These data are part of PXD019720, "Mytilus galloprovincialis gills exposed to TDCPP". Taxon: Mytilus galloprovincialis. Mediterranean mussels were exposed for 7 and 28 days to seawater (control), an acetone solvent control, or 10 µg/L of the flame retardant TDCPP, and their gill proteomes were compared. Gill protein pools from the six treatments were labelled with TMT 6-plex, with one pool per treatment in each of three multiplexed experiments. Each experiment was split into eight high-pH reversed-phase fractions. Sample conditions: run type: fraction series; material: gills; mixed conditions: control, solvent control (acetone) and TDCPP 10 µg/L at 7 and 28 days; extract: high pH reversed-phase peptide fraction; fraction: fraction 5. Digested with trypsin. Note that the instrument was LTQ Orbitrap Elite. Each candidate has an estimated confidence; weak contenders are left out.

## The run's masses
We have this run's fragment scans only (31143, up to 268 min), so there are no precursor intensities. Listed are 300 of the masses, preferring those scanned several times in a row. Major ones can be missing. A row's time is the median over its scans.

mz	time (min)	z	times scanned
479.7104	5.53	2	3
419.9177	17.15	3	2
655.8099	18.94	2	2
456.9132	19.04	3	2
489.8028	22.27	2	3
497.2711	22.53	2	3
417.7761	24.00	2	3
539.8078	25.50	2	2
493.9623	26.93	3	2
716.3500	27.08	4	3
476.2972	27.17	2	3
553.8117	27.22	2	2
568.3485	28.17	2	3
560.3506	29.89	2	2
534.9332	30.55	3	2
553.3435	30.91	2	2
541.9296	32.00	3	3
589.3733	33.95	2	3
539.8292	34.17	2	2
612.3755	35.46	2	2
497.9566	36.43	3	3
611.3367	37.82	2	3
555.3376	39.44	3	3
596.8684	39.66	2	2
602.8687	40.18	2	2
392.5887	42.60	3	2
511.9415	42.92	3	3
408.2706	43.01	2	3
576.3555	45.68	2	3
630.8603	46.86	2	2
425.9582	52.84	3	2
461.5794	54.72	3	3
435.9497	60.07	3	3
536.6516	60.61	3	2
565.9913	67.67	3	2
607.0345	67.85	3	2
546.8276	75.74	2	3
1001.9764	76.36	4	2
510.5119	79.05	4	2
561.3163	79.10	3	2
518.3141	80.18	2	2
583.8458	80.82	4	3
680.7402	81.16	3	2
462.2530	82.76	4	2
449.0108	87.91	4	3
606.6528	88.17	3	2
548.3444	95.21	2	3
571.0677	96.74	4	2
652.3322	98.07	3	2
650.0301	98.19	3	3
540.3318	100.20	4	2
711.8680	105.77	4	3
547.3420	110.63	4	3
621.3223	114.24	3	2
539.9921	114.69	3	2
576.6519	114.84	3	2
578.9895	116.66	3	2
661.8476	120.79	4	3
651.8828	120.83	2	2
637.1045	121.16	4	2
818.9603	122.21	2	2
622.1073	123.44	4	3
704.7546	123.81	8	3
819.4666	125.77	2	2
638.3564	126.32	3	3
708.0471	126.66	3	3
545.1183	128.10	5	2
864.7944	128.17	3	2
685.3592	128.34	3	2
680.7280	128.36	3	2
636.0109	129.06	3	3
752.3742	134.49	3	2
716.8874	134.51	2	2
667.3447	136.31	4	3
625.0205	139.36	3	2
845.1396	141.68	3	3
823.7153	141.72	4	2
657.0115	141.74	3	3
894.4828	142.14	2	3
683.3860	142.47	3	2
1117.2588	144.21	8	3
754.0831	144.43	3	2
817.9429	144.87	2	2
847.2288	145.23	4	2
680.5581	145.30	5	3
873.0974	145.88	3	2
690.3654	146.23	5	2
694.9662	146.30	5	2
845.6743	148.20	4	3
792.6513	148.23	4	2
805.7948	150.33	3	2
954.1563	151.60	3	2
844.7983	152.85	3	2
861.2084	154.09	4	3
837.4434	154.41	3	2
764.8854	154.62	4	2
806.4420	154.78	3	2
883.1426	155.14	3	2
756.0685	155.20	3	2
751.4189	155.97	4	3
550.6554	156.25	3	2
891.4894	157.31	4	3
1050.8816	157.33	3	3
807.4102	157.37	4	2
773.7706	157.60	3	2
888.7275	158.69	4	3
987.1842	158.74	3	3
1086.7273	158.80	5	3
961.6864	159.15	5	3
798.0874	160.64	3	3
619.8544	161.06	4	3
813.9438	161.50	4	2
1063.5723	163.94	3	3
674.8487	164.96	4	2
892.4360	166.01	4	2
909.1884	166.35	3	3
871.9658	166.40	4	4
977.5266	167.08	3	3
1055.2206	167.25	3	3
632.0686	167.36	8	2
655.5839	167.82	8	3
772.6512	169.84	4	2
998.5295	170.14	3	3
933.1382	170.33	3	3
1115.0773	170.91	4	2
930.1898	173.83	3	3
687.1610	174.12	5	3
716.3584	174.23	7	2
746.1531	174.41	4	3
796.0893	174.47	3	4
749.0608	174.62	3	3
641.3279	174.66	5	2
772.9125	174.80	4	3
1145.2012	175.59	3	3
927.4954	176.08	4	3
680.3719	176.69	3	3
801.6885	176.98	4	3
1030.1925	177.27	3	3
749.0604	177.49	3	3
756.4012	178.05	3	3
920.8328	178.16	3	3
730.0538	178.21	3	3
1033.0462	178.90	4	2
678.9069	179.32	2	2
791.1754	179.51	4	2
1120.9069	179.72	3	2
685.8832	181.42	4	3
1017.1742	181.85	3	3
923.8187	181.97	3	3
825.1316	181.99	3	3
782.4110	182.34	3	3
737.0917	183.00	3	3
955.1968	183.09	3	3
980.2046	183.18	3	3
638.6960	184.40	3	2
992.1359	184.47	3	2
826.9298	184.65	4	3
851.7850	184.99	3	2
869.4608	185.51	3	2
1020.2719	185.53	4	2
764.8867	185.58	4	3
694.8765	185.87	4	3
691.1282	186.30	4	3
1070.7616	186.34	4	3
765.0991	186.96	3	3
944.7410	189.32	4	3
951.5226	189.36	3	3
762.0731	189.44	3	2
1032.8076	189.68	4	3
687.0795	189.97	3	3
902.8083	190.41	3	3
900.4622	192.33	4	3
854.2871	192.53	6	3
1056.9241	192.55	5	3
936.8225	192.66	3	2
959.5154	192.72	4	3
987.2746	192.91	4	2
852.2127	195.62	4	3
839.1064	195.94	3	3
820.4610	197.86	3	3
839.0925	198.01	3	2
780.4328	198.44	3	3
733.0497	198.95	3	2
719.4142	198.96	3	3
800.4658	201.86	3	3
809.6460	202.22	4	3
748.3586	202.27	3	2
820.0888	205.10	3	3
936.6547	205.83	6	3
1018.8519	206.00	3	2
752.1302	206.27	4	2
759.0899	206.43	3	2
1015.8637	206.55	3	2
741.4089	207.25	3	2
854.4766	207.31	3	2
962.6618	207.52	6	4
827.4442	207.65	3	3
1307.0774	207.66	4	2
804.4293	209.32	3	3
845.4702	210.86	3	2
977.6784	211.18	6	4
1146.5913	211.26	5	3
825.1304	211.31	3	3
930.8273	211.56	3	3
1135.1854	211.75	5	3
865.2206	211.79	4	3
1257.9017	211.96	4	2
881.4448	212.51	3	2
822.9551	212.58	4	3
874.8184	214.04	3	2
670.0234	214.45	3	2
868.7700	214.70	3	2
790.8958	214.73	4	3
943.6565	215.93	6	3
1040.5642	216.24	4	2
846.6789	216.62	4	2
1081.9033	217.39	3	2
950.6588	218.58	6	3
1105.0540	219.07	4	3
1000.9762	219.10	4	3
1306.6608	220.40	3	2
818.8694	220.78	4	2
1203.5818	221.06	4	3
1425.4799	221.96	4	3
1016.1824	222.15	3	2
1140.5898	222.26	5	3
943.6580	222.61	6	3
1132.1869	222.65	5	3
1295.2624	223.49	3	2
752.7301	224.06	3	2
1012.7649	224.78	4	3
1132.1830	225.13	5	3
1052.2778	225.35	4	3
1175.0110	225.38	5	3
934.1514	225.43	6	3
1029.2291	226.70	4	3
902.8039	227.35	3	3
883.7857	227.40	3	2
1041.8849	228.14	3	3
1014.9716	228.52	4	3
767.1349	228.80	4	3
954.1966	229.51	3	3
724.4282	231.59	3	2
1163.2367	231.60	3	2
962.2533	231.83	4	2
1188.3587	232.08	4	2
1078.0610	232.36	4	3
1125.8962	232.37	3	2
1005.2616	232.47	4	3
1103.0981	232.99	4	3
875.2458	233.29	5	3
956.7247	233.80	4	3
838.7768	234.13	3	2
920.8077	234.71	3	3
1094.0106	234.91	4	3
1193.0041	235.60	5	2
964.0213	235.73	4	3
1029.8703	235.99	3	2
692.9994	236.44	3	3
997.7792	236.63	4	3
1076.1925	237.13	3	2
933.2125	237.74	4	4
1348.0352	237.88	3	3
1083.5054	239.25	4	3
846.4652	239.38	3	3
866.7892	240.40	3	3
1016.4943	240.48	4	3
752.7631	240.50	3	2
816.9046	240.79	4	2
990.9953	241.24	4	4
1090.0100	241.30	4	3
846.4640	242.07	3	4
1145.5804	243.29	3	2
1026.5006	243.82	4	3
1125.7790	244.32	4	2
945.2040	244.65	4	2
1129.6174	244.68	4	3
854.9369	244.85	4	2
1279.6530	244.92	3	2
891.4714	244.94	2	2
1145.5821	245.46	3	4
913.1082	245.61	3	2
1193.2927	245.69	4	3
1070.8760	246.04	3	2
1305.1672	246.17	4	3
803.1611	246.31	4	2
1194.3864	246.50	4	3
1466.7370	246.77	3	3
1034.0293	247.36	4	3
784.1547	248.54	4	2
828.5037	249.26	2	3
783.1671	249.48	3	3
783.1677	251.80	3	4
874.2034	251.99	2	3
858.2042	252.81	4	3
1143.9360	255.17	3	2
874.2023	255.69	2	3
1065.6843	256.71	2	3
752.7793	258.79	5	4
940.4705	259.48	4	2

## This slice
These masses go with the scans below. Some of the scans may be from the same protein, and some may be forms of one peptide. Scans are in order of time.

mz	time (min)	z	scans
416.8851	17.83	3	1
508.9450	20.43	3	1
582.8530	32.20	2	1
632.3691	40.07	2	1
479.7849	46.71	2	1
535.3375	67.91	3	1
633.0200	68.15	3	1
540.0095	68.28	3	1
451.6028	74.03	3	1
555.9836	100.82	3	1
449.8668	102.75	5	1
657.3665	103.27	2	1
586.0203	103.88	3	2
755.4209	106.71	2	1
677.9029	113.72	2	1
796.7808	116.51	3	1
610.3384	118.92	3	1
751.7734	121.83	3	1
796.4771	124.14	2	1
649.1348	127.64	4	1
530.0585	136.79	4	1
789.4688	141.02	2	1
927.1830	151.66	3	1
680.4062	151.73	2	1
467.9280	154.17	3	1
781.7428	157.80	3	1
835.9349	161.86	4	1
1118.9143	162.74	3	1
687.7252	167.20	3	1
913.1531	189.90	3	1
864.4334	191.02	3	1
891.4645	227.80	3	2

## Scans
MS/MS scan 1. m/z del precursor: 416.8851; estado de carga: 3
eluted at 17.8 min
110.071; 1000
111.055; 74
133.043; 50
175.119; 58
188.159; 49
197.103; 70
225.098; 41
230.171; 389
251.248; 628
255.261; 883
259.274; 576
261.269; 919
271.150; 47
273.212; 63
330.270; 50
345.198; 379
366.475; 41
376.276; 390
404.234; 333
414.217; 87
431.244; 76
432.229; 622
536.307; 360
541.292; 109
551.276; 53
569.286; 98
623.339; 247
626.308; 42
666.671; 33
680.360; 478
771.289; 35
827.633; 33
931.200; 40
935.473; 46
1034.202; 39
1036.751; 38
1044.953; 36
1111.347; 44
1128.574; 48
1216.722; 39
First choice: (tmt)-DSHGSC(cam)K(tmt)
Estimated confidence: firm, 99%
Protein: a variant or close relative of Phospholipase A2 (MGAL_10B045929, A0A8B6EZL4)
Ion assignments:
m/z 376.276: y1
m/z 536.307: y2
m/z 623.339: y3
m/z 680.360: y4
m/z 345.198: b1
m/z 432.229: b2
m/z 569.286: b3
m/z 626.308: b4
m/z 414.217: b2-H2O
m/z 551.276: b3-H2O
m/z 404.234: a2
m/z 541.292: a3
m/z 197.103: SH-CO internal
m/z 225.098: SH internal
m/z 110.071: imm. H
m/z 133.043: imm. C(cam)
m/z 230.171: intact tag

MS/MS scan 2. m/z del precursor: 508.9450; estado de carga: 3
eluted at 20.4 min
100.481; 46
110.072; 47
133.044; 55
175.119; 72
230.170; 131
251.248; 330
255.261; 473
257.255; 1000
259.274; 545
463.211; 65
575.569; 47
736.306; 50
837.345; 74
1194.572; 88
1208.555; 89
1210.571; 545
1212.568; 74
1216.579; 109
First choice: (tmt)-TK(tmt)TGSEC(cam)QR
Estimated confidence: good, 90%
Protein: Metalloendopeptidase (MGAL_10B021822, A0A8B6HR08)
Ion assignments:
m/z 175.119: y1
m/z 463.211: y3
m/z 736.306: y6
m/z 837.345: y7
m/z 133.044: imm. C(cam)
m/z 230.170: intact tag

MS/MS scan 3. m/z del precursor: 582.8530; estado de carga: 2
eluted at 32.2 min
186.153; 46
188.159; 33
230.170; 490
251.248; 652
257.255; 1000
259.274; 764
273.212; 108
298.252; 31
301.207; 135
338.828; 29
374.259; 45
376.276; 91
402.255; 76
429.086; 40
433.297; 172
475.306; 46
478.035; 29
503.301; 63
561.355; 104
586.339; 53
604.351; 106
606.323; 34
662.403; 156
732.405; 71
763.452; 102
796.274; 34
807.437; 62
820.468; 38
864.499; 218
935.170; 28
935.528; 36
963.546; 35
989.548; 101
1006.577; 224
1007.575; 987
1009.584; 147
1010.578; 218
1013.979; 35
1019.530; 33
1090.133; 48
First choice: (tmt)-ATTTQGK(tmt)
Estimated confidence: firm, 99%
Protein: Metalloendopeptidase (MGAL_10B021822, A0A8B6HR08)
Ion assignments:
m/z 376.276: y1
m/z 433.297: y2
m/z 561.355: y3
m/z 662.403: y4
m/z 763.452: y5
m/z 864.499: y6
m/z 301.207: b1
m/z 402.255: b2
m/z 503.301: b3
m/z 604.351: b4
m/z 732.405: b5
m/z 586.339: b4-H2O
m/z 273.212: a1
m/z 374.259: a2
m/z 475.306: a3
m/z 230.170: intact tag

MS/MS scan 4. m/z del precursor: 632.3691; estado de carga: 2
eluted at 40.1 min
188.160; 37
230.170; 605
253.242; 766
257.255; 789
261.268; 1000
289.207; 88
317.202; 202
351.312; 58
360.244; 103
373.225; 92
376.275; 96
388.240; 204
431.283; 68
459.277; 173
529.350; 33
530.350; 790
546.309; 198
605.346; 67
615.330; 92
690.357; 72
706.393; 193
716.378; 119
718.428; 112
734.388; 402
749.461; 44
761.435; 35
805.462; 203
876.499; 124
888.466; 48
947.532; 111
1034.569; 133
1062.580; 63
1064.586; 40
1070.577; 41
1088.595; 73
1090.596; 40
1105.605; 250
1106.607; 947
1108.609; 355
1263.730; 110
First choice: (tmt)-SAASSTPGK(tmt)
Estimated confidence: firm, 99%
Protein: Transcriptional coactivator p15 (PC4) C-terminal domain-containing protein (MGAL_10B093231, A0A8B6C4L7)
Ion assignments:
m/z 376.275: y1
m/z 530.350: y3
m/z 718.428: y5
m/z 805.462: y6
m/z 876.499: y7
m/z 947.532: y8
m/z 317.202: b1
m/z 388.240: b2
m/z 459.277: b3
m/z 546.309: b4
m/z 734.388: b6
m/z 888.466: b8
m/z 615.330: b5-H2O
m/z 716.378: b6-H2O
m/z 289.207: a1
m/z 360.244: a2
m/z 431.283: a3
m/z 706.393: a6
m/z 1263.730: p
m/z 230.170: intact tag

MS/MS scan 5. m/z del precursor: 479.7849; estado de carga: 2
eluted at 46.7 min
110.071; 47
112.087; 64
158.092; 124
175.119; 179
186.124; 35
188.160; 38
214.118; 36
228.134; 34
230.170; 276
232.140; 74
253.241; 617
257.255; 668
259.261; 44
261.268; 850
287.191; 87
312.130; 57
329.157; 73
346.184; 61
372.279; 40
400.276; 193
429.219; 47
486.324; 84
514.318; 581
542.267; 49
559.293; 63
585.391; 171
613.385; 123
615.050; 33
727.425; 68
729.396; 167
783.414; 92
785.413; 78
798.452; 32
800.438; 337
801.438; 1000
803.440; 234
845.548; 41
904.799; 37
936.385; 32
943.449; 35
First choice: (tmt)-GINVNGR
Estimated confidence: firm, 99%
Protein: Na(+)/H(+) exchange regulatory cofactor NHE-RF1 (MGAL_10B090183, A0A8B6EU84)
Ion assignments:
m/z 175.119: y1
m/z 232.140: y2
m/z 346.184: y3
m/z 559.293: y5
m/z 287.191: b1
m/z 400.276: b2
m/z 514.318: b3
m/z 613.385: b4
m/z 727.425: b5
m/z 158.092: y1-NH3
m/z 329.157: y3-NH3
m/z 542.267: y5-NH3
m/z 372.279: a2
m/z 486.324: a3
m/z 585.391: a4
m/z 112.087: imm. R-NH3
m/z 230.170: intact tag

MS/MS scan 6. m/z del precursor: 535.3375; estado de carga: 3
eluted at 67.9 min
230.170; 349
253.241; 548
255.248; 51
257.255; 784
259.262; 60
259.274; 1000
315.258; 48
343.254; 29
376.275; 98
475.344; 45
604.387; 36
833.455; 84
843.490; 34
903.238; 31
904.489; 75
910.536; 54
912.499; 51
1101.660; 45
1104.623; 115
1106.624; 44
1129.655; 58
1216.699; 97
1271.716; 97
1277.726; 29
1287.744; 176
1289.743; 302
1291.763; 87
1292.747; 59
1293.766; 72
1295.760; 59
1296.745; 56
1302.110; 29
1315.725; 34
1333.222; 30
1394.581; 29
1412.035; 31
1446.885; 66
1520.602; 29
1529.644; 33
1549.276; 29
First choice: (tmt)-IK(tmt)AGGDEVK(tmt)
Estimated confidence: good, 90%
Protein: Na(+)/H(+) exchange regulatory cofactor NHE-RF1 (MGAL_10B090183, A0A8B6EU84)
Ion assignments:
m/z 376.275: y1
m/z 475.344: y2
m/z 604.387: y3
m/z 833.455: y6
m/z 904.489: y7
m/z 343.254: b1
m/z 1129.655: b7
m/z 315.258: a1
m/z 1101.660: a7
m/z 230.170: intact tag

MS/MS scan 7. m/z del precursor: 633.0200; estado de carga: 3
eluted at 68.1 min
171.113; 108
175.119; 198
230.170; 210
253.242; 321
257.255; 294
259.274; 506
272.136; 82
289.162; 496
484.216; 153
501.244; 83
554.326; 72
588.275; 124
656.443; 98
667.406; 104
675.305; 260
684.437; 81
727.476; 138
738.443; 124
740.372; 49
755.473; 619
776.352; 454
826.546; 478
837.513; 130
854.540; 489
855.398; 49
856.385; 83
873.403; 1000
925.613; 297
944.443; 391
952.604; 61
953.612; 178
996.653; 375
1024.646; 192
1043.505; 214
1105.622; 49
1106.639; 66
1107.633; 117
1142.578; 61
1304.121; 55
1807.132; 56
First choice: (tmt)-RANIAVVAPTSSPDNR
Estimated confidence: firm, 99%
Protein: Disks large protein 1 (MGAL_10B041582, A0A8B6ENN7)
Ion assignments:
m/z 175.119: y1
m/z 289.162: y2
m/z 501.244: y4
m/z 588.275: y5
m/z 675.305: y6
m/z 776.352: y7
m/z 873.403: y8
m/z 944.443: y9
m/z 1043.505: y10
m/z 1142.578: y11
m/z 684.437: b4
m/z 755.473: b5
m/z 854.540: b6
m/z 953.612: b7
m/z 1024.646: b8
m/z 272.136: y2-NH3
m/z 484.216: y4-NH3
m/z 855.398: y8-H2O
m/z 856.385: y8-NH3
m/z 554.326: b3-NH3
m/z 667.406: b4-NH3
m/z 738.443: b5-NH3
m/z 837.513: b6-NH3
m/z 656.443: a4
m/z 727.476: a5
m/z 826.546: a6
m/z 925.613: a7
m/z 996.653: a8
m/z 171.113: AV internal
m/z 230.170: intact tag

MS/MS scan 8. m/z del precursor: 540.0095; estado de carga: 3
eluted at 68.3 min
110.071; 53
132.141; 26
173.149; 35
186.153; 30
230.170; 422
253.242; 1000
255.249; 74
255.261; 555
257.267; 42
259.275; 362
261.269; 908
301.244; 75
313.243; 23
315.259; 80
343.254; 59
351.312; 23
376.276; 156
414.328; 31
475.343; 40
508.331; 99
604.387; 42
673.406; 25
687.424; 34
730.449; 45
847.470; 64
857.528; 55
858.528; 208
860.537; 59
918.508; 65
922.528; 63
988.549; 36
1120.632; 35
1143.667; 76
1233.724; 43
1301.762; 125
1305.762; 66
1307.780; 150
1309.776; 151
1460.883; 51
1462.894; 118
First choice: unknown

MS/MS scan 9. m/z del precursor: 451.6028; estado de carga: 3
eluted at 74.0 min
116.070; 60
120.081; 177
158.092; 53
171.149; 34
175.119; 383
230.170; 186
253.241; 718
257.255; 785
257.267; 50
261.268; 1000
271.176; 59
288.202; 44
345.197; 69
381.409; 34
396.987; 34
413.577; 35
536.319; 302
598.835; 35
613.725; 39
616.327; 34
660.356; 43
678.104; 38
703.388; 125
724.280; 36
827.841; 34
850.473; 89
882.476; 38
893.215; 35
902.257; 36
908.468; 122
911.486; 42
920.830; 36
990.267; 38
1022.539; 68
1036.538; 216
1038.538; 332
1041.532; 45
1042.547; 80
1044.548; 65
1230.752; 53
First choice: (tmt)-DK(tmt)DTFIR
Estimated confidence: good, 95%
Protein: Electron transfer flavoprotein subunit alpha (MGAL_10B018844, A0A8B6GN87)
Ion assignments:
m/z 175.119: y1
m/z 288.202: y2
m/z 536.319: y4
m/z 345.197: b1
m/z 158.092: y1-NH3
m/z 271.176: y2-NH3
m/z 120.081: imm. F
m/z 230.170: intact tag

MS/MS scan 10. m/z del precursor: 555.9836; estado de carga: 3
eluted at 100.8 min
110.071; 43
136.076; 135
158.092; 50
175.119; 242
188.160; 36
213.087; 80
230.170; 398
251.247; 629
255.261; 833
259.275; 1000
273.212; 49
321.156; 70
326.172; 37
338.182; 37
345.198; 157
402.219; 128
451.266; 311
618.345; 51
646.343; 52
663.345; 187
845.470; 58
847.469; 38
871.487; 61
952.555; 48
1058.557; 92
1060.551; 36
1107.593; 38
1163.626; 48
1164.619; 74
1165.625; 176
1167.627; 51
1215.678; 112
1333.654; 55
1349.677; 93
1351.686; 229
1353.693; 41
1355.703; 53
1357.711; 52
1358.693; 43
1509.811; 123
First choice: (tmt)-DGPFK(tmt)PDIYR
Estimated confidence: firm, 99%
Protein: Adenosylhomocysteinase (MGAL_10B091492, A0A8B6DSL8)
Ion assignments:
m/z 175.119: y1
m/z 338.182: y2
m/z 451.266: y3
m/z 663.345: y5
m/z 345.198: b1
m/z 402.219: b2
m/z 646.343: b4
m/z 1215.678: b7
m/z 158.092: y1-NH3
m/z 321.156: y2-NH3
m/z 618.345: a4
m/z 326.172: PDI internal
m/z 136.076: imm. Y
m/z 230.170: intact tag

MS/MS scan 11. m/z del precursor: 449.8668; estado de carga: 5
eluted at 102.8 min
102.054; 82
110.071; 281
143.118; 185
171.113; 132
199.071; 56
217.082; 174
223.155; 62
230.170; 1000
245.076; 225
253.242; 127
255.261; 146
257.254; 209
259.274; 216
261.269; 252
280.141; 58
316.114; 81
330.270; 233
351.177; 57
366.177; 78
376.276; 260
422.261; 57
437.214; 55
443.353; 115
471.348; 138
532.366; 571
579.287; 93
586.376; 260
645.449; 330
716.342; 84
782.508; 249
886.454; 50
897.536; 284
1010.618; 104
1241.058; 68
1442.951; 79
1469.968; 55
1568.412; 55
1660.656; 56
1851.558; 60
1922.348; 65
First choice: K(tmt)LDEAVAAAHLDHLGVK(tmt)
Estimated confidence: fair, 80%
Other candidates: (tmt)-KLDEAVAAAHLDHLGVK(tmt) (speculative, 20%)
Protein: Adenosylhomocysteinase (MGAL_10B091492, A0A8B6DSL8)
Ion assignments, taking the likeliest candidate:
m/z 376.276: y1
m/z 532.366: y3
m/z 645.449: y4
m/z 782.508: y5
m/z 897.536: y6
m/z 1010.618: y7
m/z 471.348: b2
m/z 586.376: b3
m/z 330.270: a1
m/z 443.353: a2
m/z 143.118: AV-CO internal
m/z 171.113: AV internal
m/z 217.082: DE-CO internal
m/z 245.076: DE internal
m/z 280.141: AAH internal
m/z 316.114: DEA internal
m/z 351.177: AAAH internal
m/z 366.177: HLD internal
m/z 437.214: AHLD internal
m/z 102.054: imm. E
m/z 110.071: imm. H
m/z 230.170: intact tag

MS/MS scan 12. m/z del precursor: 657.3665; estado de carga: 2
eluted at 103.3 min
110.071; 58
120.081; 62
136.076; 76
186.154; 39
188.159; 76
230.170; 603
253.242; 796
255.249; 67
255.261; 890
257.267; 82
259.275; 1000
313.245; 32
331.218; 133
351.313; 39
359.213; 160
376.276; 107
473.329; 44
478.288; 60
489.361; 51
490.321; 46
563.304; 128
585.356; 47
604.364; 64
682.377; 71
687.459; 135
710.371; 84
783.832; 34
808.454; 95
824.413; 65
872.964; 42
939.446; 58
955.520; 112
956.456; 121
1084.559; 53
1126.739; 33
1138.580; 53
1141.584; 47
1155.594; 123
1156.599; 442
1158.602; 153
First choice: (tmt)-EFGFNNK(tmt)
Estimated confidence: firm, 99%
Protein: Uncharacterized protein (MGAL_10B022556, A0A8B6GDC8)
Ion assignments:
m/z 376.276: y1
m/z 490.321: y2
m/z 604.364: y3
m/z 808.454: y5
m/z 955.520: y6
m/z 359.213: b1
m/z 563.304: b3
m/z 710.371: b4
m/z 824.413: b5
m/z 331.218: a1
m/z 478.288: a2
m/z 682.377: a4
m/z 120.081: imm. F
m/z 230.170: intact tag

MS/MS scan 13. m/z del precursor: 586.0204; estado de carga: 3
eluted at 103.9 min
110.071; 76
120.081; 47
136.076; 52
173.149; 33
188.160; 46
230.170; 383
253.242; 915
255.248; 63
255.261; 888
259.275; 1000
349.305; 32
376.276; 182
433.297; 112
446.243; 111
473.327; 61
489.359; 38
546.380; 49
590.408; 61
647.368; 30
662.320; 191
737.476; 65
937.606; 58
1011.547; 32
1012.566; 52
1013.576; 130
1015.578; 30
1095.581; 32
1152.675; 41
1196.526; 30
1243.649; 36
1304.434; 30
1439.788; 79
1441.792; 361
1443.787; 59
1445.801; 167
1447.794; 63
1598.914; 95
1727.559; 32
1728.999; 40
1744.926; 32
First choice: (tmt)-TDTDK(tmt)FTLK(tmt)
Estimated confidence: good, 90%
Protein: Uncharacterized protein (MGAL_10B022556, A0A8B6GDC8)
Ion assignments:
m/z 376.276: y1
m/z 489.359: y2
m/z 590.408: y3
m/z 737.476: y4
m/z 446.243: b2
m/z 662.320: b4
m/z 120.081: imm. F
m/z 230.170: intact tag

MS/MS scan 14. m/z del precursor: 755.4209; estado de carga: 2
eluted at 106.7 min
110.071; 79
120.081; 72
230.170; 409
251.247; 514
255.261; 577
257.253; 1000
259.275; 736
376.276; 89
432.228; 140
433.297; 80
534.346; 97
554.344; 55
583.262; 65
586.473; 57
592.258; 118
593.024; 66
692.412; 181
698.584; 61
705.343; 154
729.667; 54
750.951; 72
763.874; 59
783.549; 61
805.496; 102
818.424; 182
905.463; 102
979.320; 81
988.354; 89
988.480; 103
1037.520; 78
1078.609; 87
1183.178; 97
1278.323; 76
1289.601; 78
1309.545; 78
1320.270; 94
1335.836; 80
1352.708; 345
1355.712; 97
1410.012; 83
First choice: (tmt)-SDC(cam)LLSATGK(tmt)
Estimated confidence: firm, 99%
Protein: Metalloendopeptidase (MGAL_10B021822, A0A8B6HR08)
Ion assignments:
m/z 376.276: y1
m/z 433.297: y2
m/z 534.346: y3
m/z 692.412: y5
m/z 805.496: y6
m/z 1078.609: y8
m/z 432.228: b2
m/z 592.258: b3
m/z 705.343: b4
m/z 818.424: b5
m/z 905.463: b6
m/z 230.170: intact tag

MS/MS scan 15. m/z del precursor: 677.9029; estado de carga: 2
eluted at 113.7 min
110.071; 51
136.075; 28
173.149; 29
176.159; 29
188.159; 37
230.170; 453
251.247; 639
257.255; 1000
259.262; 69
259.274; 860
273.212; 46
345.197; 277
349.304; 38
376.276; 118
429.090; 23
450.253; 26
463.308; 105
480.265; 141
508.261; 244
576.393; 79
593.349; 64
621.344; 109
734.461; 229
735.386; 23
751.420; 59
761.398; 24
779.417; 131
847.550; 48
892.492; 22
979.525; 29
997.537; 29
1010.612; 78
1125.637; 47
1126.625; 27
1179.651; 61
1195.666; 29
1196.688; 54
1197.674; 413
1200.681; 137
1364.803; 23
First choice: (tmt)-DYIGTLSK(tmt)
Estimated confidence: firm, 99%
Protein: Metalloendopeptidase (MGAL_10B021822, A0A8B6HR08)
Ion assignments:
m/z 376.276: y1
m/z 463.308: y2
m/z 576.393: y3
m/z 734.461: y5
m/z 847.550: y6
m/z 1010.612: y7
m/z 345.197: b1
m/z 508.261: b2
m/z 621.344: b3
m/z 779.417: b5
m/z 892.492: b6
m/z 979.525: b7
m/z 761.398: b5-H2O
m/z 480.265: a2
m/z 593.349: a3
m/z 751.420: a5
m/z 136.075: imm. Y
m/z 230.170: intact tag

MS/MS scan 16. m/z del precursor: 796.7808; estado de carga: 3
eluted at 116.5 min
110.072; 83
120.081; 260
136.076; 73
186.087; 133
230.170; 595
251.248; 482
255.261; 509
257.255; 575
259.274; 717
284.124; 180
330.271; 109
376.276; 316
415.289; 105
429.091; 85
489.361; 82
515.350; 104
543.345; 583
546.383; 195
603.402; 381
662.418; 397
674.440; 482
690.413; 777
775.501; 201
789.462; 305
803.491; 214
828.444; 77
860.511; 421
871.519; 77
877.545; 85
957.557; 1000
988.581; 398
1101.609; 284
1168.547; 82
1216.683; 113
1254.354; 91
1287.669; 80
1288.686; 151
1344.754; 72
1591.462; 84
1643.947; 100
First choice: K(tmt)GQFIGQIDAGSPADAGGLK(tmt)
Estimated confidence: firm, 98%
Protein: Na(+)/H(+) exchange regulatory cofactor NHE-RF1 (MGAL_10B090183, A0A8B6EU84)
Ion assignments:
m/z 376.276: y1
m/z 489.361: y2
m/z 546.383: y3
m/z 603.402: y4
m/z 674.440: y5
m/z 789.462: y6
m/z 957.557: y8
m/z 1101.609: y10
m/z 1287.669: y12
m/z 415.289: b2
m/z 543.345: b3
m/z 690.413: b4
m/z 803.491: b5
m/z 860.511: b6
m/z 988.581: b7
m/z 1216.683: b9
m/z 1344.754: b11
m/z 330.271: a1
m/z 515.350: a3
m/z 662.418: a4
m/z 775.501: a5
m/z 186.087: GQ internal
m/z 284.124: PAD internal
m/z 120.081: imm. F
m/z 230.170: intact tag

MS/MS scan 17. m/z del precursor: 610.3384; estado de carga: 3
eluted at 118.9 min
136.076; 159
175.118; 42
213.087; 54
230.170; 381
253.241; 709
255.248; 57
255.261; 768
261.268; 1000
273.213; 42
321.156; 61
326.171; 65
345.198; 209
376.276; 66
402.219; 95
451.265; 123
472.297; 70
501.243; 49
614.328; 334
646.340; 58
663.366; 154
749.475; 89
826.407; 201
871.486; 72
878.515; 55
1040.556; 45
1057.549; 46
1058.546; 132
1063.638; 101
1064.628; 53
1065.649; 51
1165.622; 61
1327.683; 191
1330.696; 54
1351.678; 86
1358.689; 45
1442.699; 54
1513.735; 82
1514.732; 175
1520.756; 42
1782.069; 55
Compared with scan 10, this peptide measures about 163.06 Da heavier. Shared peaks include that scan's b1, b2 and b4. Moved by the same mass: scan 10's y2 to 501.243 (y3 here), y3 to 614.328 (y4 here), y5 to 826.407 (y6 here).
First choice: (tmt)-DGPFK(tmt)PDIYRY
Estimated confidence: firm, 99%
Protein: Adenosylhomocysteinase (MGAL_10B091492, A0A8B6DSL8)
Ion assignments:
m/z 501.243: y3
m/z 614.328: y4
m/z 826.407: y6
m/z 345.198: b1
m/z 402.219: b2
m/z 646.340: b4
m/z 321.156: y2-NH3
m/z 136.076: imm. Y
m/z 230.170: intact tag

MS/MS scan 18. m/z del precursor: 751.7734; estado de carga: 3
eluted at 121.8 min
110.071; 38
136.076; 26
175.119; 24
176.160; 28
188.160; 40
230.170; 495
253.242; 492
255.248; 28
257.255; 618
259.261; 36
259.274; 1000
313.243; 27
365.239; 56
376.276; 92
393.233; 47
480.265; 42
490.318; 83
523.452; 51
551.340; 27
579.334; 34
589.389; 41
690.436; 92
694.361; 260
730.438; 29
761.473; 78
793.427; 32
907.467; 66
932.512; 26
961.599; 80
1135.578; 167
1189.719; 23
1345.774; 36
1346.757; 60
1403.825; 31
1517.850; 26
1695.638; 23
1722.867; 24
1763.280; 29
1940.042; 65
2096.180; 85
First choice: (tmt)-YSVDVNLDK(tmt)ATVNK(tmt)
Estimated confidence: firm, 99%
Protein: 60S ribosomal protein L27 (MGAL_10B017705, A0A8B6CM15)
Ion assignments:
m/z 376.276: y1
m/z 490.318: y2
m/z 589.389: y3
m/z 690.436: y4
m/z 761.473: y5
m/z 393.233: b1
m/z 480.265: b2
m/z 579.334: b3
m/z 694.361: b4
m/z 793.427: b5
m/z 907.467: b6
m/z 1135.578: b8
m/z 365.239: a1
m/z 551.340: a3
m/z 136.076: imm. Y
m/z 230.170: intact tag

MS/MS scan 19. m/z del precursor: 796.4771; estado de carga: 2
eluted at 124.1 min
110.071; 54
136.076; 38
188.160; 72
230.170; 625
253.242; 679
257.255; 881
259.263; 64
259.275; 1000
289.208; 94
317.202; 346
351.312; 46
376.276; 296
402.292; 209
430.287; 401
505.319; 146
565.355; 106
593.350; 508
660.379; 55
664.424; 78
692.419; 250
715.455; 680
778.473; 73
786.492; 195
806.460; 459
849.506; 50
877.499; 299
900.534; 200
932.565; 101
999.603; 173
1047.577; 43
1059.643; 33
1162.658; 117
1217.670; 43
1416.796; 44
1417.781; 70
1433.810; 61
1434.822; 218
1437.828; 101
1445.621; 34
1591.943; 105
First choice: (tmt)-SIYVNAPLEK(tmt)
Estimated confidence: firm, 99%
Protein: Neutral alpha-glucosidase AB (MGAL_10B088361, A0A8B6E2Z9)
Ion assignments:
m/z 376.276: y1
m/z 505.319: y2
m/z 715.455: y4
m/z 786.492: y5
m/z 900.534: y6
m/z 999.603: y7
m/z 1162.658: y8
m/z 317.202: b1
m/z 430.287: b2
m/z 593.350: b3
m/z 692.419: b4
m/z 806.460: b5
m/z 877.499: b6
m/z 289.208: a1
m/z 402.292: a2
m/z 565.355: a3
m/z 664.424: a4
m/z 849.506: a6
m/z 1591.943: p
m/z 136.076: imm. Y
m/z 230.170: intact tag

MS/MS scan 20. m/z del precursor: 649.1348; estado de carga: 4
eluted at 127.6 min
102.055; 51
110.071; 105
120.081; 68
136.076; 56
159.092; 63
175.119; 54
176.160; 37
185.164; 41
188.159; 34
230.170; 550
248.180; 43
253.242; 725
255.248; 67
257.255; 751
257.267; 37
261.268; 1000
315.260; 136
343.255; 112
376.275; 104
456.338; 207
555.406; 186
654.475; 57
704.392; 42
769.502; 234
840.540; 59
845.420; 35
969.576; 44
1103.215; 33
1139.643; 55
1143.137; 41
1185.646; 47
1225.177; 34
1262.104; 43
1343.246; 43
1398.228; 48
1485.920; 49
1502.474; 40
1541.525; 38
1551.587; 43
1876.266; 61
First choice: (tmt)-LLVVDAETDRIYK(tmt)ENK(tmt)
Estimated confidence: firm, 99%
Protein: Na(+)/H(+) exchange regulatory cofactor NHE-RF1 (MGAL_10B090183, A0A8B6EU84)
Ion assignments:
m/z 376.275: y1
m/z 343.255: b1
m/z 456.338: b2
m/z 555.406: b3
m/z 654.475: b4
m/z 769.502: b5
m/z 840.540: b6
m/z 969.576: b7
m/z 1185.646: b9
m/z 315.260: a1
m/z 102.055: imm. E
m/z 136.076: imm. Y
m/z 230.170: intact tag

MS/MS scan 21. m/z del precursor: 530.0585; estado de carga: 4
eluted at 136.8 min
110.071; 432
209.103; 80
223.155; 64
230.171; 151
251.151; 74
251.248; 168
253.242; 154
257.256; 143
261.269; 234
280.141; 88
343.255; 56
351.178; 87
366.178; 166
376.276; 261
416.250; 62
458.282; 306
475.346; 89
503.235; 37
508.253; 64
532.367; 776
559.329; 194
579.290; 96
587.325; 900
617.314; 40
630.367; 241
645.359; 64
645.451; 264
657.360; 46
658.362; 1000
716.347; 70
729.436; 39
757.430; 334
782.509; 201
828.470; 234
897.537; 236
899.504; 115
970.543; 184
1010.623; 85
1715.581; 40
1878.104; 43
First choice: (tmt)-LDEAVAAAHLDHLGVK(tmt)
Estimated confidence: firm, 99%
Protein: Adenosylhomocysteinase (MGAL_10B091492, A0A8B6DSL8)
Ion assignments:
m/z 376.276: y1
m/z 475.346: y2
m/z 532.367: y3
m/z 645.451: y4
m/z 782.509: y5
m/z 897.537: y6
m/z 1010.623: y7
m/z 343.255: b1
m/z 458.282: b2
m/z 587.325: b3
m/z 658.362: b4
m/z 757.430: b5
m/z 828.470: b6
m/z 899.504: b7
m/z 970.543: b8
m/z 559.329: a3
m/z 630.367: a4
m/z 729.436: a5
m/z 209.103: AH internal
m/z 223.155: HL-CO internal
m/z 251.151: HL internal
m/z 280.141: AAH internal
m/z 351.178: AAAH internal
m/z 366.178: HLD internal
m/z 503.235: HLDH internal
m/z 110.071: imm. H
m/z 230.171: intact tag

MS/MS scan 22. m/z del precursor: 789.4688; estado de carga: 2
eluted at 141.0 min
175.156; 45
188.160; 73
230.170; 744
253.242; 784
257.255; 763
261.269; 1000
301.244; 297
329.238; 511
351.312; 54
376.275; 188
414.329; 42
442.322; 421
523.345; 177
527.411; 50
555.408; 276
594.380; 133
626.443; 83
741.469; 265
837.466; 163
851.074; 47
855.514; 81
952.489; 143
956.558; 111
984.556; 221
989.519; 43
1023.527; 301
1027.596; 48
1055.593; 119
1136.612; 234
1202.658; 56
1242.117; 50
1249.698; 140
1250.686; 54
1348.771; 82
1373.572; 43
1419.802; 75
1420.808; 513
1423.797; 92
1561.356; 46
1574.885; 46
First choice: (tmt)-VLLADNEAFK(tmt)
Estimated confidence: firm, 99%
Protein: Electron transfer flavoprotein subunit alpha (MGAL_10B018844, A0A8B6GN87)
Ion assignments:
m/z 376.275: y1
m/z 523.345: y2
m/z 594.380: y3
m/z 837.466: y5
m/z 952.489: y6
m/z 1023.527: y7
m/z 1136.612: y8
m/z 1249.698: y9
m/z 329.238: b1
m/z 442.322: b2
m/z 555.408: b3
m/z 626.443: b4
m/z 741.469: b5
m/z 855.514: b6
m/z 984.556: b7
m/z 1055.593: b8
m/z 1202.658: b9
m/z 301.244: a1
m/z 414.329: a2
m/z 527.411: a3
m/z 956.558: a7
m/z 1027.596: a8
m/z 230.170: intact tag

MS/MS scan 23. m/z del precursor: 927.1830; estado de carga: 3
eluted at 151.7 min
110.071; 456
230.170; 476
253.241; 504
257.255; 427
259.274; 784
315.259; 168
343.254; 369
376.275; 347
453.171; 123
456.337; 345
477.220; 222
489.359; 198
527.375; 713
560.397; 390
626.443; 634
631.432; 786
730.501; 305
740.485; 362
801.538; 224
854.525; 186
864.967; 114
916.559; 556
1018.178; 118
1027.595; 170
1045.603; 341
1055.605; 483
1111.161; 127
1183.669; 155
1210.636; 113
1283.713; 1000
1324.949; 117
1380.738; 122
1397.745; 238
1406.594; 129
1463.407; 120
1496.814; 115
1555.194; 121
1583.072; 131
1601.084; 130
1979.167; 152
First choice: (tmt)-LIAVNNSNLDNVTHEDAVAALK(tmt)
Estimated confidence: firm, 99%
Protein: Disks large protein 1 (MGAL_10B041582, A0A8B6ENN7)
Ion assignments:
m/z 376.275: y1
m/z 489.359: y2
m/z 560.397: y3
m/z 631.432: y4
m/z 730.501: y5
m/z 801.538: y6
m/z 916.559: y7
m/z 1045.603: y8
m/z 343.254: b1
m/z 456.337: b2
m/z 527.375: b3
m/z 626.443: b4
m/z 740.485: b5
m/z 854.525: b6
m/z 1055.605: b8
m/z 1283.713: b10
m/z 1397.745: b11
m/z 1496.814: b12
m/z 1027.595: y8-H2O
m/z 1210.636: y21-NH3++
m/z 1380.738: b11-NH3
m/z 315.259: a1
m/z 453.171: HEDA internal
m/z 110.071: imm. H
m/z 230.170: intact tag

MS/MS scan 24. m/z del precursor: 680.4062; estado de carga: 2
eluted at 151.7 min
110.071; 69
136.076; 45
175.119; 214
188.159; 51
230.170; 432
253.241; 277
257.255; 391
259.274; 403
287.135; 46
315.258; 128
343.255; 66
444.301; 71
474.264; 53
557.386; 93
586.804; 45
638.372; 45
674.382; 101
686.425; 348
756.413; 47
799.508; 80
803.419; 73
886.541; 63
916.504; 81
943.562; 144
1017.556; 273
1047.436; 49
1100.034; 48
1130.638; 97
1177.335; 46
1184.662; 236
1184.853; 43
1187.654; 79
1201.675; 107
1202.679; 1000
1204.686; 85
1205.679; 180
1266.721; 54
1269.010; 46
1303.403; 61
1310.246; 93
First choice: (tmt)-LTLELSGLER
Estimated confidence: firm, 99%
Protein: Neutral alpha-glucosidase AB (MGAL_10B088361, A0A8B6E2Z9)
Ion assignments:
m/z 175.119: y1
m/z 474.264: y4
m/z 674.382: y6
m/z 803.419: y7
m/z 916.504: y8
m/z 1017.556: y9
m/z 343.255: b1
m/z 444.301: b2
m/z 557.386: b3
m/z 686.425: b4
m/z 799.508: b5
m/z 886.541: b6
m/z 943.562: b7
m/z 287.135: y2-NH3
m/z 315.258: a1
m/z 230.170: intact tag

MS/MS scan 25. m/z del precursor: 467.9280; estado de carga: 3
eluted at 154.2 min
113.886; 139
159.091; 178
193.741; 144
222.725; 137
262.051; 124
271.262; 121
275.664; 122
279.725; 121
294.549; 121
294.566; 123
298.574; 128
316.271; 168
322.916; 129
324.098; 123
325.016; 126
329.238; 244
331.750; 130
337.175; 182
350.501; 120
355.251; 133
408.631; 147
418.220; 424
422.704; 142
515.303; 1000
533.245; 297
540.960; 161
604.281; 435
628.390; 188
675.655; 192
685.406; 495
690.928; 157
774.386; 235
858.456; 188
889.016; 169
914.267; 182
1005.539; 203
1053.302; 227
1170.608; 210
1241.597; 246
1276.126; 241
First choice: (tmt)-VADIGLADWGR
Estimated confidence: firm, 99%
Protein: Adenosylhomocysteinase (MGAL_10B091492, A0A8B6DSL8)
Ion assignments:
m/z 418.220: y3
m/z 533.245: y4
m/z 604.281: y5
m/z 774.386: y7
m/z 329.238: b1
m/z 515.303: b3
m/z 628.390: b4
m/z 685.406: b5
m/z 159.091: imm. W

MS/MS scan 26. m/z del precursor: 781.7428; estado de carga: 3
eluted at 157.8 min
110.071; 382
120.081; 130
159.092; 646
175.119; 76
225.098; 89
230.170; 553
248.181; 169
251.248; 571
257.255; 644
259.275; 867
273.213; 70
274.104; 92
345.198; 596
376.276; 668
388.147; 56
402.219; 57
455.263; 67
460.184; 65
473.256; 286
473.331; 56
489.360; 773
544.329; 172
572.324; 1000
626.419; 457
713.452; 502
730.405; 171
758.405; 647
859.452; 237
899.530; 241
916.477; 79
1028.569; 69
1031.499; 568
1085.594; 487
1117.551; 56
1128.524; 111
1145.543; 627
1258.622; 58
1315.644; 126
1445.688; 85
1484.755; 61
First choice: (tmt)-N(deam)GAVWTGDNIGEWSHLK(tmt)
Estimated confidence: firm, 99%
Protein: Neutral alpha-glucosidase AB (MGAL_10B088361, A0A8B6E2Z9)
Ion assignments:
m/z 376.276: y1
m/z 489.360: y2
m/z 626.419: y3
m/z 713.452: y4
m/z 899.530: y5
m/z 1028.569: y6
m/z 1085.594: y7
m/z 345.198: b1
m/z 402.219: b2
m/z 473.256: b3
m/z 572.324: b4
m/z 758.405: b5
m/z 859.452: b6
m/z 916.477: b7
m/z 1031.499: b8
m/z 1145.543: b9
m/z 1258.622: b10
m/z 1315.644: b11
m/z 1128.524: b9-NH3
m/z 544.329: a4
m/z 730.405: a5
m/z 1117.551: a9
m/z 225.098: SH internal
m/z 274.104: TGD internal
m/z 388.147: TGDN internal
m/z 460.184: WTGD internal
m/z 110.071: imm. H
m/z 159.092: imm. W
m/z 230.170: intact tag

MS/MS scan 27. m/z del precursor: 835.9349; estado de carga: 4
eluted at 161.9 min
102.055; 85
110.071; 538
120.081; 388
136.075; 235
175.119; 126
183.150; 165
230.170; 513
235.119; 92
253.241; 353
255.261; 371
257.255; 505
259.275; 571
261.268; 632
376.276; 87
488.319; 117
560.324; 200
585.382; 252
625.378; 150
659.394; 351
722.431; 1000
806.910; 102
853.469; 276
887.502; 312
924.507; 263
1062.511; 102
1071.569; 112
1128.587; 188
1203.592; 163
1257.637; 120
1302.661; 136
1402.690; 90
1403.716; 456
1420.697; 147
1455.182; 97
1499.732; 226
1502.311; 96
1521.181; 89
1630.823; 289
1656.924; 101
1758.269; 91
First choice: (tmt)-TTGAVLDSGDGVTHAVPIYEGFAMPHSIIR
Estimated confidence: firm, 99%
Protein: Centractin (MGAL_10B091562, A0A8B6FXI7)
Ion assignments:
m/z 175.119: y1
m/z 488.319: y4
m/z 625.378: y5
m/z 722.431: y6
m/z 853.469: y7
m/z 924.507: y8
m/z 1071.569: y9
m/z 1128.587: y10
m/z 1257.637: y11
m/z 1420.697: y12
m/z 1630.823: y14
m/z 560.324: b4
m/z 659.394: b5
m/z 887.502: b7
m/z 1203.592: b11
m/z 1302.661: b12
m/z 1403.716: b13
m/z 1402.690: y12-H2O
m/z 806.910: y14-H2O++
m/z 235.119: PH internal
m/z 102.055: imm. E
m/z 110.071: imm. H
m/z 120.081: imm. F
m/z 136.075: imm. Y
m/z 230.170: intact tag

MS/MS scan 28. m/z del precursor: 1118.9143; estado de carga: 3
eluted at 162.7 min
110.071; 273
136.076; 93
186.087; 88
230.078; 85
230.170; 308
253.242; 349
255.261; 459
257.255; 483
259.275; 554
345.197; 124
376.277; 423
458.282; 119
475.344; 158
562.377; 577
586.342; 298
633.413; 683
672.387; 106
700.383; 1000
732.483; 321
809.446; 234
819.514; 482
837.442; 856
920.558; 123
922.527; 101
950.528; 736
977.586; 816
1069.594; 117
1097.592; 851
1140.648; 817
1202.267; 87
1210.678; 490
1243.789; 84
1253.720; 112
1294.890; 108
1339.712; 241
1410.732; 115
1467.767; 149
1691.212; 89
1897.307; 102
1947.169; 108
First choice: (tmt)-DIQNHLFIEAGQYNDNLYGTSVASVK(tmt)
Estimated confidence: firm, 99%
Protein: Disks large protein 1 (MGAL_10B041582, A0A8B6ENN7)
Ion assignments:
m/z 376.277: y1
m/z 475.344: y2
m/z 562.377: y3
m/z 633.413: y4
m/z 732.483: y5
m/z 819.514: y6
m/z 920.558: y7
m/z 977.586: y8
m/z 1140.648: y9
m/z 1253.720: y10
m/z 345.197: b1
m/z 458.282: b2
m/z 586.342: b3
m/z 700.383: b4
m/z 837.442: b5
m/z 950.528: b6
m/z 1097.592: b7
m/z 1210.678: b8
m/z 1339.712: b9
m/z 1467.767: b11
m/z 672.387: a4
m/z 809.446: a5
m/z 922.527: a6
m/z 1069.594: a7
m/z 186.087: GQ internal
m/z 230.078: ND internal
m/z 110.071: imm. H
m/z 136.076: imm. Y
m/z 230.170: intact tag

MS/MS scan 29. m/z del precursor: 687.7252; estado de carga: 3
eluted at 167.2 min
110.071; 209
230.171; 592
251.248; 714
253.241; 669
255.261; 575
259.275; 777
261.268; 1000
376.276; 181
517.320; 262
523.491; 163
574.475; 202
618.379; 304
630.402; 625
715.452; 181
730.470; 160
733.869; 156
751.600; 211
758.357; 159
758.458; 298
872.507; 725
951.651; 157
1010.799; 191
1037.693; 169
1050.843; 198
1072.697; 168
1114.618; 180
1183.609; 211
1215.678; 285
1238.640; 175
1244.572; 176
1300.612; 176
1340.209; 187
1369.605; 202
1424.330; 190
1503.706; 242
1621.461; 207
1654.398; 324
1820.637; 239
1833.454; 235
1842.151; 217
First choice: (tmt)-LSSLQNIETDLQNK(tmt)
Estimated confidence: good, 95%
Protein: Mitochondria-eating protein (MGAL_10B053791, A0A8B6GVA2)
Ion assignments:
m/z 376.276: y1
m/z 618.379: y3
m/z 517.320: b3
m/z 630.402: b4
m/z 758.458: b5
m/z 872.507: b6
m/z 1215.678: b9
m/z 730.470: a5
m/z 230.171: intact tag

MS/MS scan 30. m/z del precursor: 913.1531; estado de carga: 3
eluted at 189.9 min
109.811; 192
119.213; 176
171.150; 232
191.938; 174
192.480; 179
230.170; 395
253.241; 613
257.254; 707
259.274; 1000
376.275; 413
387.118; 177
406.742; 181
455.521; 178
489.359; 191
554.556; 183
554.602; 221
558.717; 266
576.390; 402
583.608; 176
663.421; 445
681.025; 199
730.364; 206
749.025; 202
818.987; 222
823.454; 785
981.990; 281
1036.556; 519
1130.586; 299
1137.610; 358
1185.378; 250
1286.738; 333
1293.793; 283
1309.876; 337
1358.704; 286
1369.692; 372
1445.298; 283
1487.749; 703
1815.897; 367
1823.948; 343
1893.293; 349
First choice: (tmt)-DRNDILSSVEELTNVC(cam)SSLK(tmt)
Estimated confidence: firm, 99%
Protein: Mitochondria-eating protein (MGAL_10B053791, A0A8B6GVA2)
Ion assignments:
m/z 376.275: y1
m/z 489.359: y2
m/z 576.390: y3
m/z 663.421: y4
m/z 823.454: y5
m/z 1036.556: y7
m/z 1137.610: y8
m/z 730.364: b4
m/z 1130.586: b8
m/z 1358.704: b10
m/z 1487.749: b11
m/z 230.170: intact tag

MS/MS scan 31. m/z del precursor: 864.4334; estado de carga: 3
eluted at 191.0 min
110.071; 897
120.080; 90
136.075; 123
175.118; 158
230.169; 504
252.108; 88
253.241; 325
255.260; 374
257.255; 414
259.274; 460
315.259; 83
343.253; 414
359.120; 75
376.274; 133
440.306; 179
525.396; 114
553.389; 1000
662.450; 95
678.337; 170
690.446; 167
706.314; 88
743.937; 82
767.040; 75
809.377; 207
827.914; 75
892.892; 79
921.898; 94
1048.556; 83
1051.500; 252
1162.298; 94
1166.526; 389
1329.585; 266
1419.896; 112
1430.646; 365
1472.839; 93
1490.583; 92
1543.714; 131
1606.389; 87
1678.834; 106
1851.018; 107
First choice: (tmt)-IPIHNEDITYDELMLMMQR
Estimated confidence: firm, 99%
Protein: Protein TFG (MGAL_10B091861, A0A8B6E2S6)
Ion assignments:
m/z 175.118: y1
m/z 678.337: y5
m/z 809.377: y6
m/z 1051.500: y8
m/z 1166.526: y9
m/z 1329.585: y10
m/z 1430.646: y11
m/z 1543.714: y12
m/z 343.253: b1
m/z 440.306: b2
m/z 553.389: b3
m/z 690.446: b4
m/z 1048.556: b7
m/z 315.259: a1
m/z 525.396: a3
m/z 662.450: a4
m/z 252.108: HN internal
m/z 359.120: NED internal
m/z 706.314: PIHNED internal
m/z 110.071: imm. H
m/z 136.075: imm. Y
m/z 230.169: intact tag

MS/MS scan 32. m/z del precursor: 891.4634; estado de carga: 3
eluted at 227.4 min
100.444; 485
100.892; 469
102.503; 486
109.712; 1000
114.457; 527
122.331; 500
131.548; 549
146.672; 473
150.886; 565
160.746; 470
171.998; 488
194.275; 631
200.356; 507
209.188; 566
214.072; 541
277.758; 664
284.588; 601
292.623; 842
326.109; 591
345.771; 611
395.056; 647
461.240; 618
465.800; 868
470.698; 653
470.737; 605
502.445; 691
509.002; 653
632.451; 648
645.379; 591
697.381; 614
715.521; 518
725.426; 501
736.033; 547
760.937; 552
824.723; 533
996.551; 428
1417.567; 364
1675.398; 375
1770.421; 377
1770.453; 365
First choice: not identified

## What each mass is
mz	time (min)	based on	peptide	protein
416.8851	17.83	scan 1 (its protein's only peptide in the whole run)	(tmt)-DSHGSC(cam)K(tmt)	a variant or close relative of Phospholipase A2 (A0A8B6EZL4) (rests on one peptide)
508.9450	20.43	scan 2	(tmt)-TK(tmt)TGSEC(cam)QR	Metalloendopeptidase (A0A8B6HR08)
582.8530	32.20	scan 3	(tmt)-ATTTQGK(tmt)	Metalloendopeptidase (A0A8B6HR08)
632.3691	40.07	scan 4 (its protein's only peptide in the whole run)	(tmt)-SAASSTPGK(tmt)	Transcriptional coactivator p15 (PC4) C-terminal domain-containing protein (A0A8B6C4L7) (rests on one peptide)
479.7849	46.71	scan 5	(tmt)-GINVNGR	Na(+)/H(+) exchange regulatory cofactor NHE-RF1 (A0A8B6EU84)
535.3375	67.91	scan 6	(tmt)-IK(tmt)AGGDEVK(tmt)	Na(+)/H(+) exchange regulatory cofactor NHE-RF1 (A0A8B6EU84)
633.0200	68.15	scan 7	(tmt)-RANIAVVAPTSSPDNR	Disks large protein 1 (A0A8B6ENN7)
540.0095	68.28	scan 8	not assigned	-
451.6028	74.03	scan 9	(tmt)-DK(tmt)DTFIR	Electron transfer flavoprotein subunit alpha (A0A8B6GN87)
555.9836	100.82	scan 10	(tmt)-DGPFK(tmt)PDIYR	Adenosylhomocysteinase (A0A8B6DSL8)
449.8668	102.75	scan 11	K(tmt)LDEAVAAAHLDHLGVK(tmt) (site uncertain)	Adenosylhomocysteinase (A0A8B6DSL8)
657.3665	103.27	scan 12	(tmt)-EFGFNNK(tmt)	Uncharacterized protein (A0A8B6GDC8)
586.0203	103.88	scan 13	(tmt)-TDTDK(tmt)FTLK(tmt)	Uncharacterized protein (A0A8B6GDC8)
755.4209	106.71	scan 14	(tmt)-SDC(cam)LLSATGK(tmt)	Metalloendopeptidase (A0A8B6HR08)
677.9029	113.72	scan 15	(tmt)-DYIGTLSK(tmt)	Metalloendopeptidase (A0A8B6HR08)
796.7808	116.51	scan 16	K(tmt)GQFIGQIDAGSPADAGGLK(tmt)	Na(+)/H(+) exchange regulatory cofactor NHE-RF1 (A0A8B6EU84)
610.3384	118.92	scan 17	(tmt)-DGPFK(tmt)PDIYRY	Adenosylhomocysteinase (A0A8B6DSL8)
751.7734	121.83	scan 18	(tmt)-YSVDVNLDK(tmt)ATVNK(tmt)	60S ribosomal protein L27 (A0A8B6CM15)
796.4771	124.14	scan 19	(tmt)-SIYVNAPLEK(tmt)	Neutral alpha-glucosidase AB (A0A8B6E2Z9)
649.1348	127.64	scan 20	(tmt)-LLVVDAETDRIYK(tmt)ENK(tmt)	Na(+)/H(+) exchange regulatory cofactor NHE-RF1 (A0A8B6EU84)
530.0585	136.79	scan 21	(tmt)-LDEAVAAAHLDHLGVK(tmt)	Adenosylhomocysteinase (A0A8B6DSL8)
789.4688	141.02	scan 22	(tmt)-VLLADNEAFK(tmt)	Electron transfer flavoprotein subunit alpha (A0A8B6GN87)
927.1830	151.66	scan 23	(tmt)-LIAVNNSNLDNVTHEDAVAALK(tmt)	Disks large protein 1 (A0A8B6ENN7)
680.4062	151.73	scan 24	(tmt)-LTLELSGLER	Neutral alpha-glucosidase AB (A0A8B6E2Z9)
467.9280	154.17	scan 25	(tmt)-VADIGLADWGR	Adenosylhomocysteinase (A0A8B6DSL8)
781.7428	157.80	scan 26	(tmt)-N(deam)GAVWTGDNIGEWSHLK(tmt)	Neutral alpha-glucosidase AB (A0A8B6E2Z9)
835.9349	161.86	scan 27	(tmt)-TTGAVLDSGDGVTHAVPIYEGFAMPHSIIR	Centractin (A0A8B6FXI7)
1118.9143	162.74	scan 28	(tmt)-DIQNHLFIEAGQYNDNLYGTSVASVK(tmt)	Disks large protein 1 (A0A8B6ENN7)
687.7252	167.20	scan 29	(tmt)-LSSLQNIETDLQNK(tmt)	Mitochondria-eating protein (A0A8B6GVA2)
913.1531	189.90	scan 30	(tmt)-DRNDILSSVEELTNVC(cam)SSLK(tmt)	Mitochondria-eating protein (A0A8B6GVA2)
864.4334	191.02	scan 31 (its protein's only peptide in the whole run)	(tmt)-IPIHNEDITYDELMLMMQR	Protein TFG (A0A8B6E2S6) (rests on one peptide)
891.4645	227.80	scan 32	not assigned	-

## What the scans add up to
- Scans 2, 3, 14 and 15: 4 peptides of Metalloendopeptidase (MGAL_10B021822, A0A8B6HR08). These scans cover residues 623-640, 718-724 and 783-791 of its 1039 residues.
- Scans 5, 6, 16 and 20: 4 peptides of Na(+)/H(+) exchange regulatory cofactor NHE-RF1 (MGAL_10B090183, A0A8B6EU84). These scans cover residues 79-103, 359-378 and 427-433 of its 531 residues.
- Scans 7, 23 and 28: 3 peptides of Disks large protein 1 (MGAL_10B041582, A0A8B6ENN7). These scans cover residues 234-255, 285-300 and 659-684 of its 791 residues.
- Scans 9 and 22: 2 peptides of Electron transfer flavoprotein subunit alpha (MGAL_10B018844, A0A8B6GN87). These scans cover residues 78-87 and 142-148 of its 336 residues.
- Scans 10, 11, 17, 21 and 25: 5 peptides of Adenosylhomocysteinase (MGAL_10B091492, A0A8B6DSL8). These scans cover residues 9-19, 390-406 and 423-433 of its 433 residues.
- Scans 12 and 13: 2 peptides of Uncharacterized protein (MGAL_10B022556, A0A8B6GDC8). These scans cover residues 9-17 and 70-76 of its 142 residues.
- Scans 19, 24 and 26: 3 peptides of Neutral alpha-glucosidase AB (MGAL_10B088361, A0A8B6E2Z9). These scans cover residues 80-89, 606-622 and 785-794 of its 938 residues.
- Scans 29 and 30: 2 peptides of Mitochondria-eating protein (MGAL_10B053791, A0A8B6GVA2). These scans cover residues 216-235 and 535-548 of its 849 residues.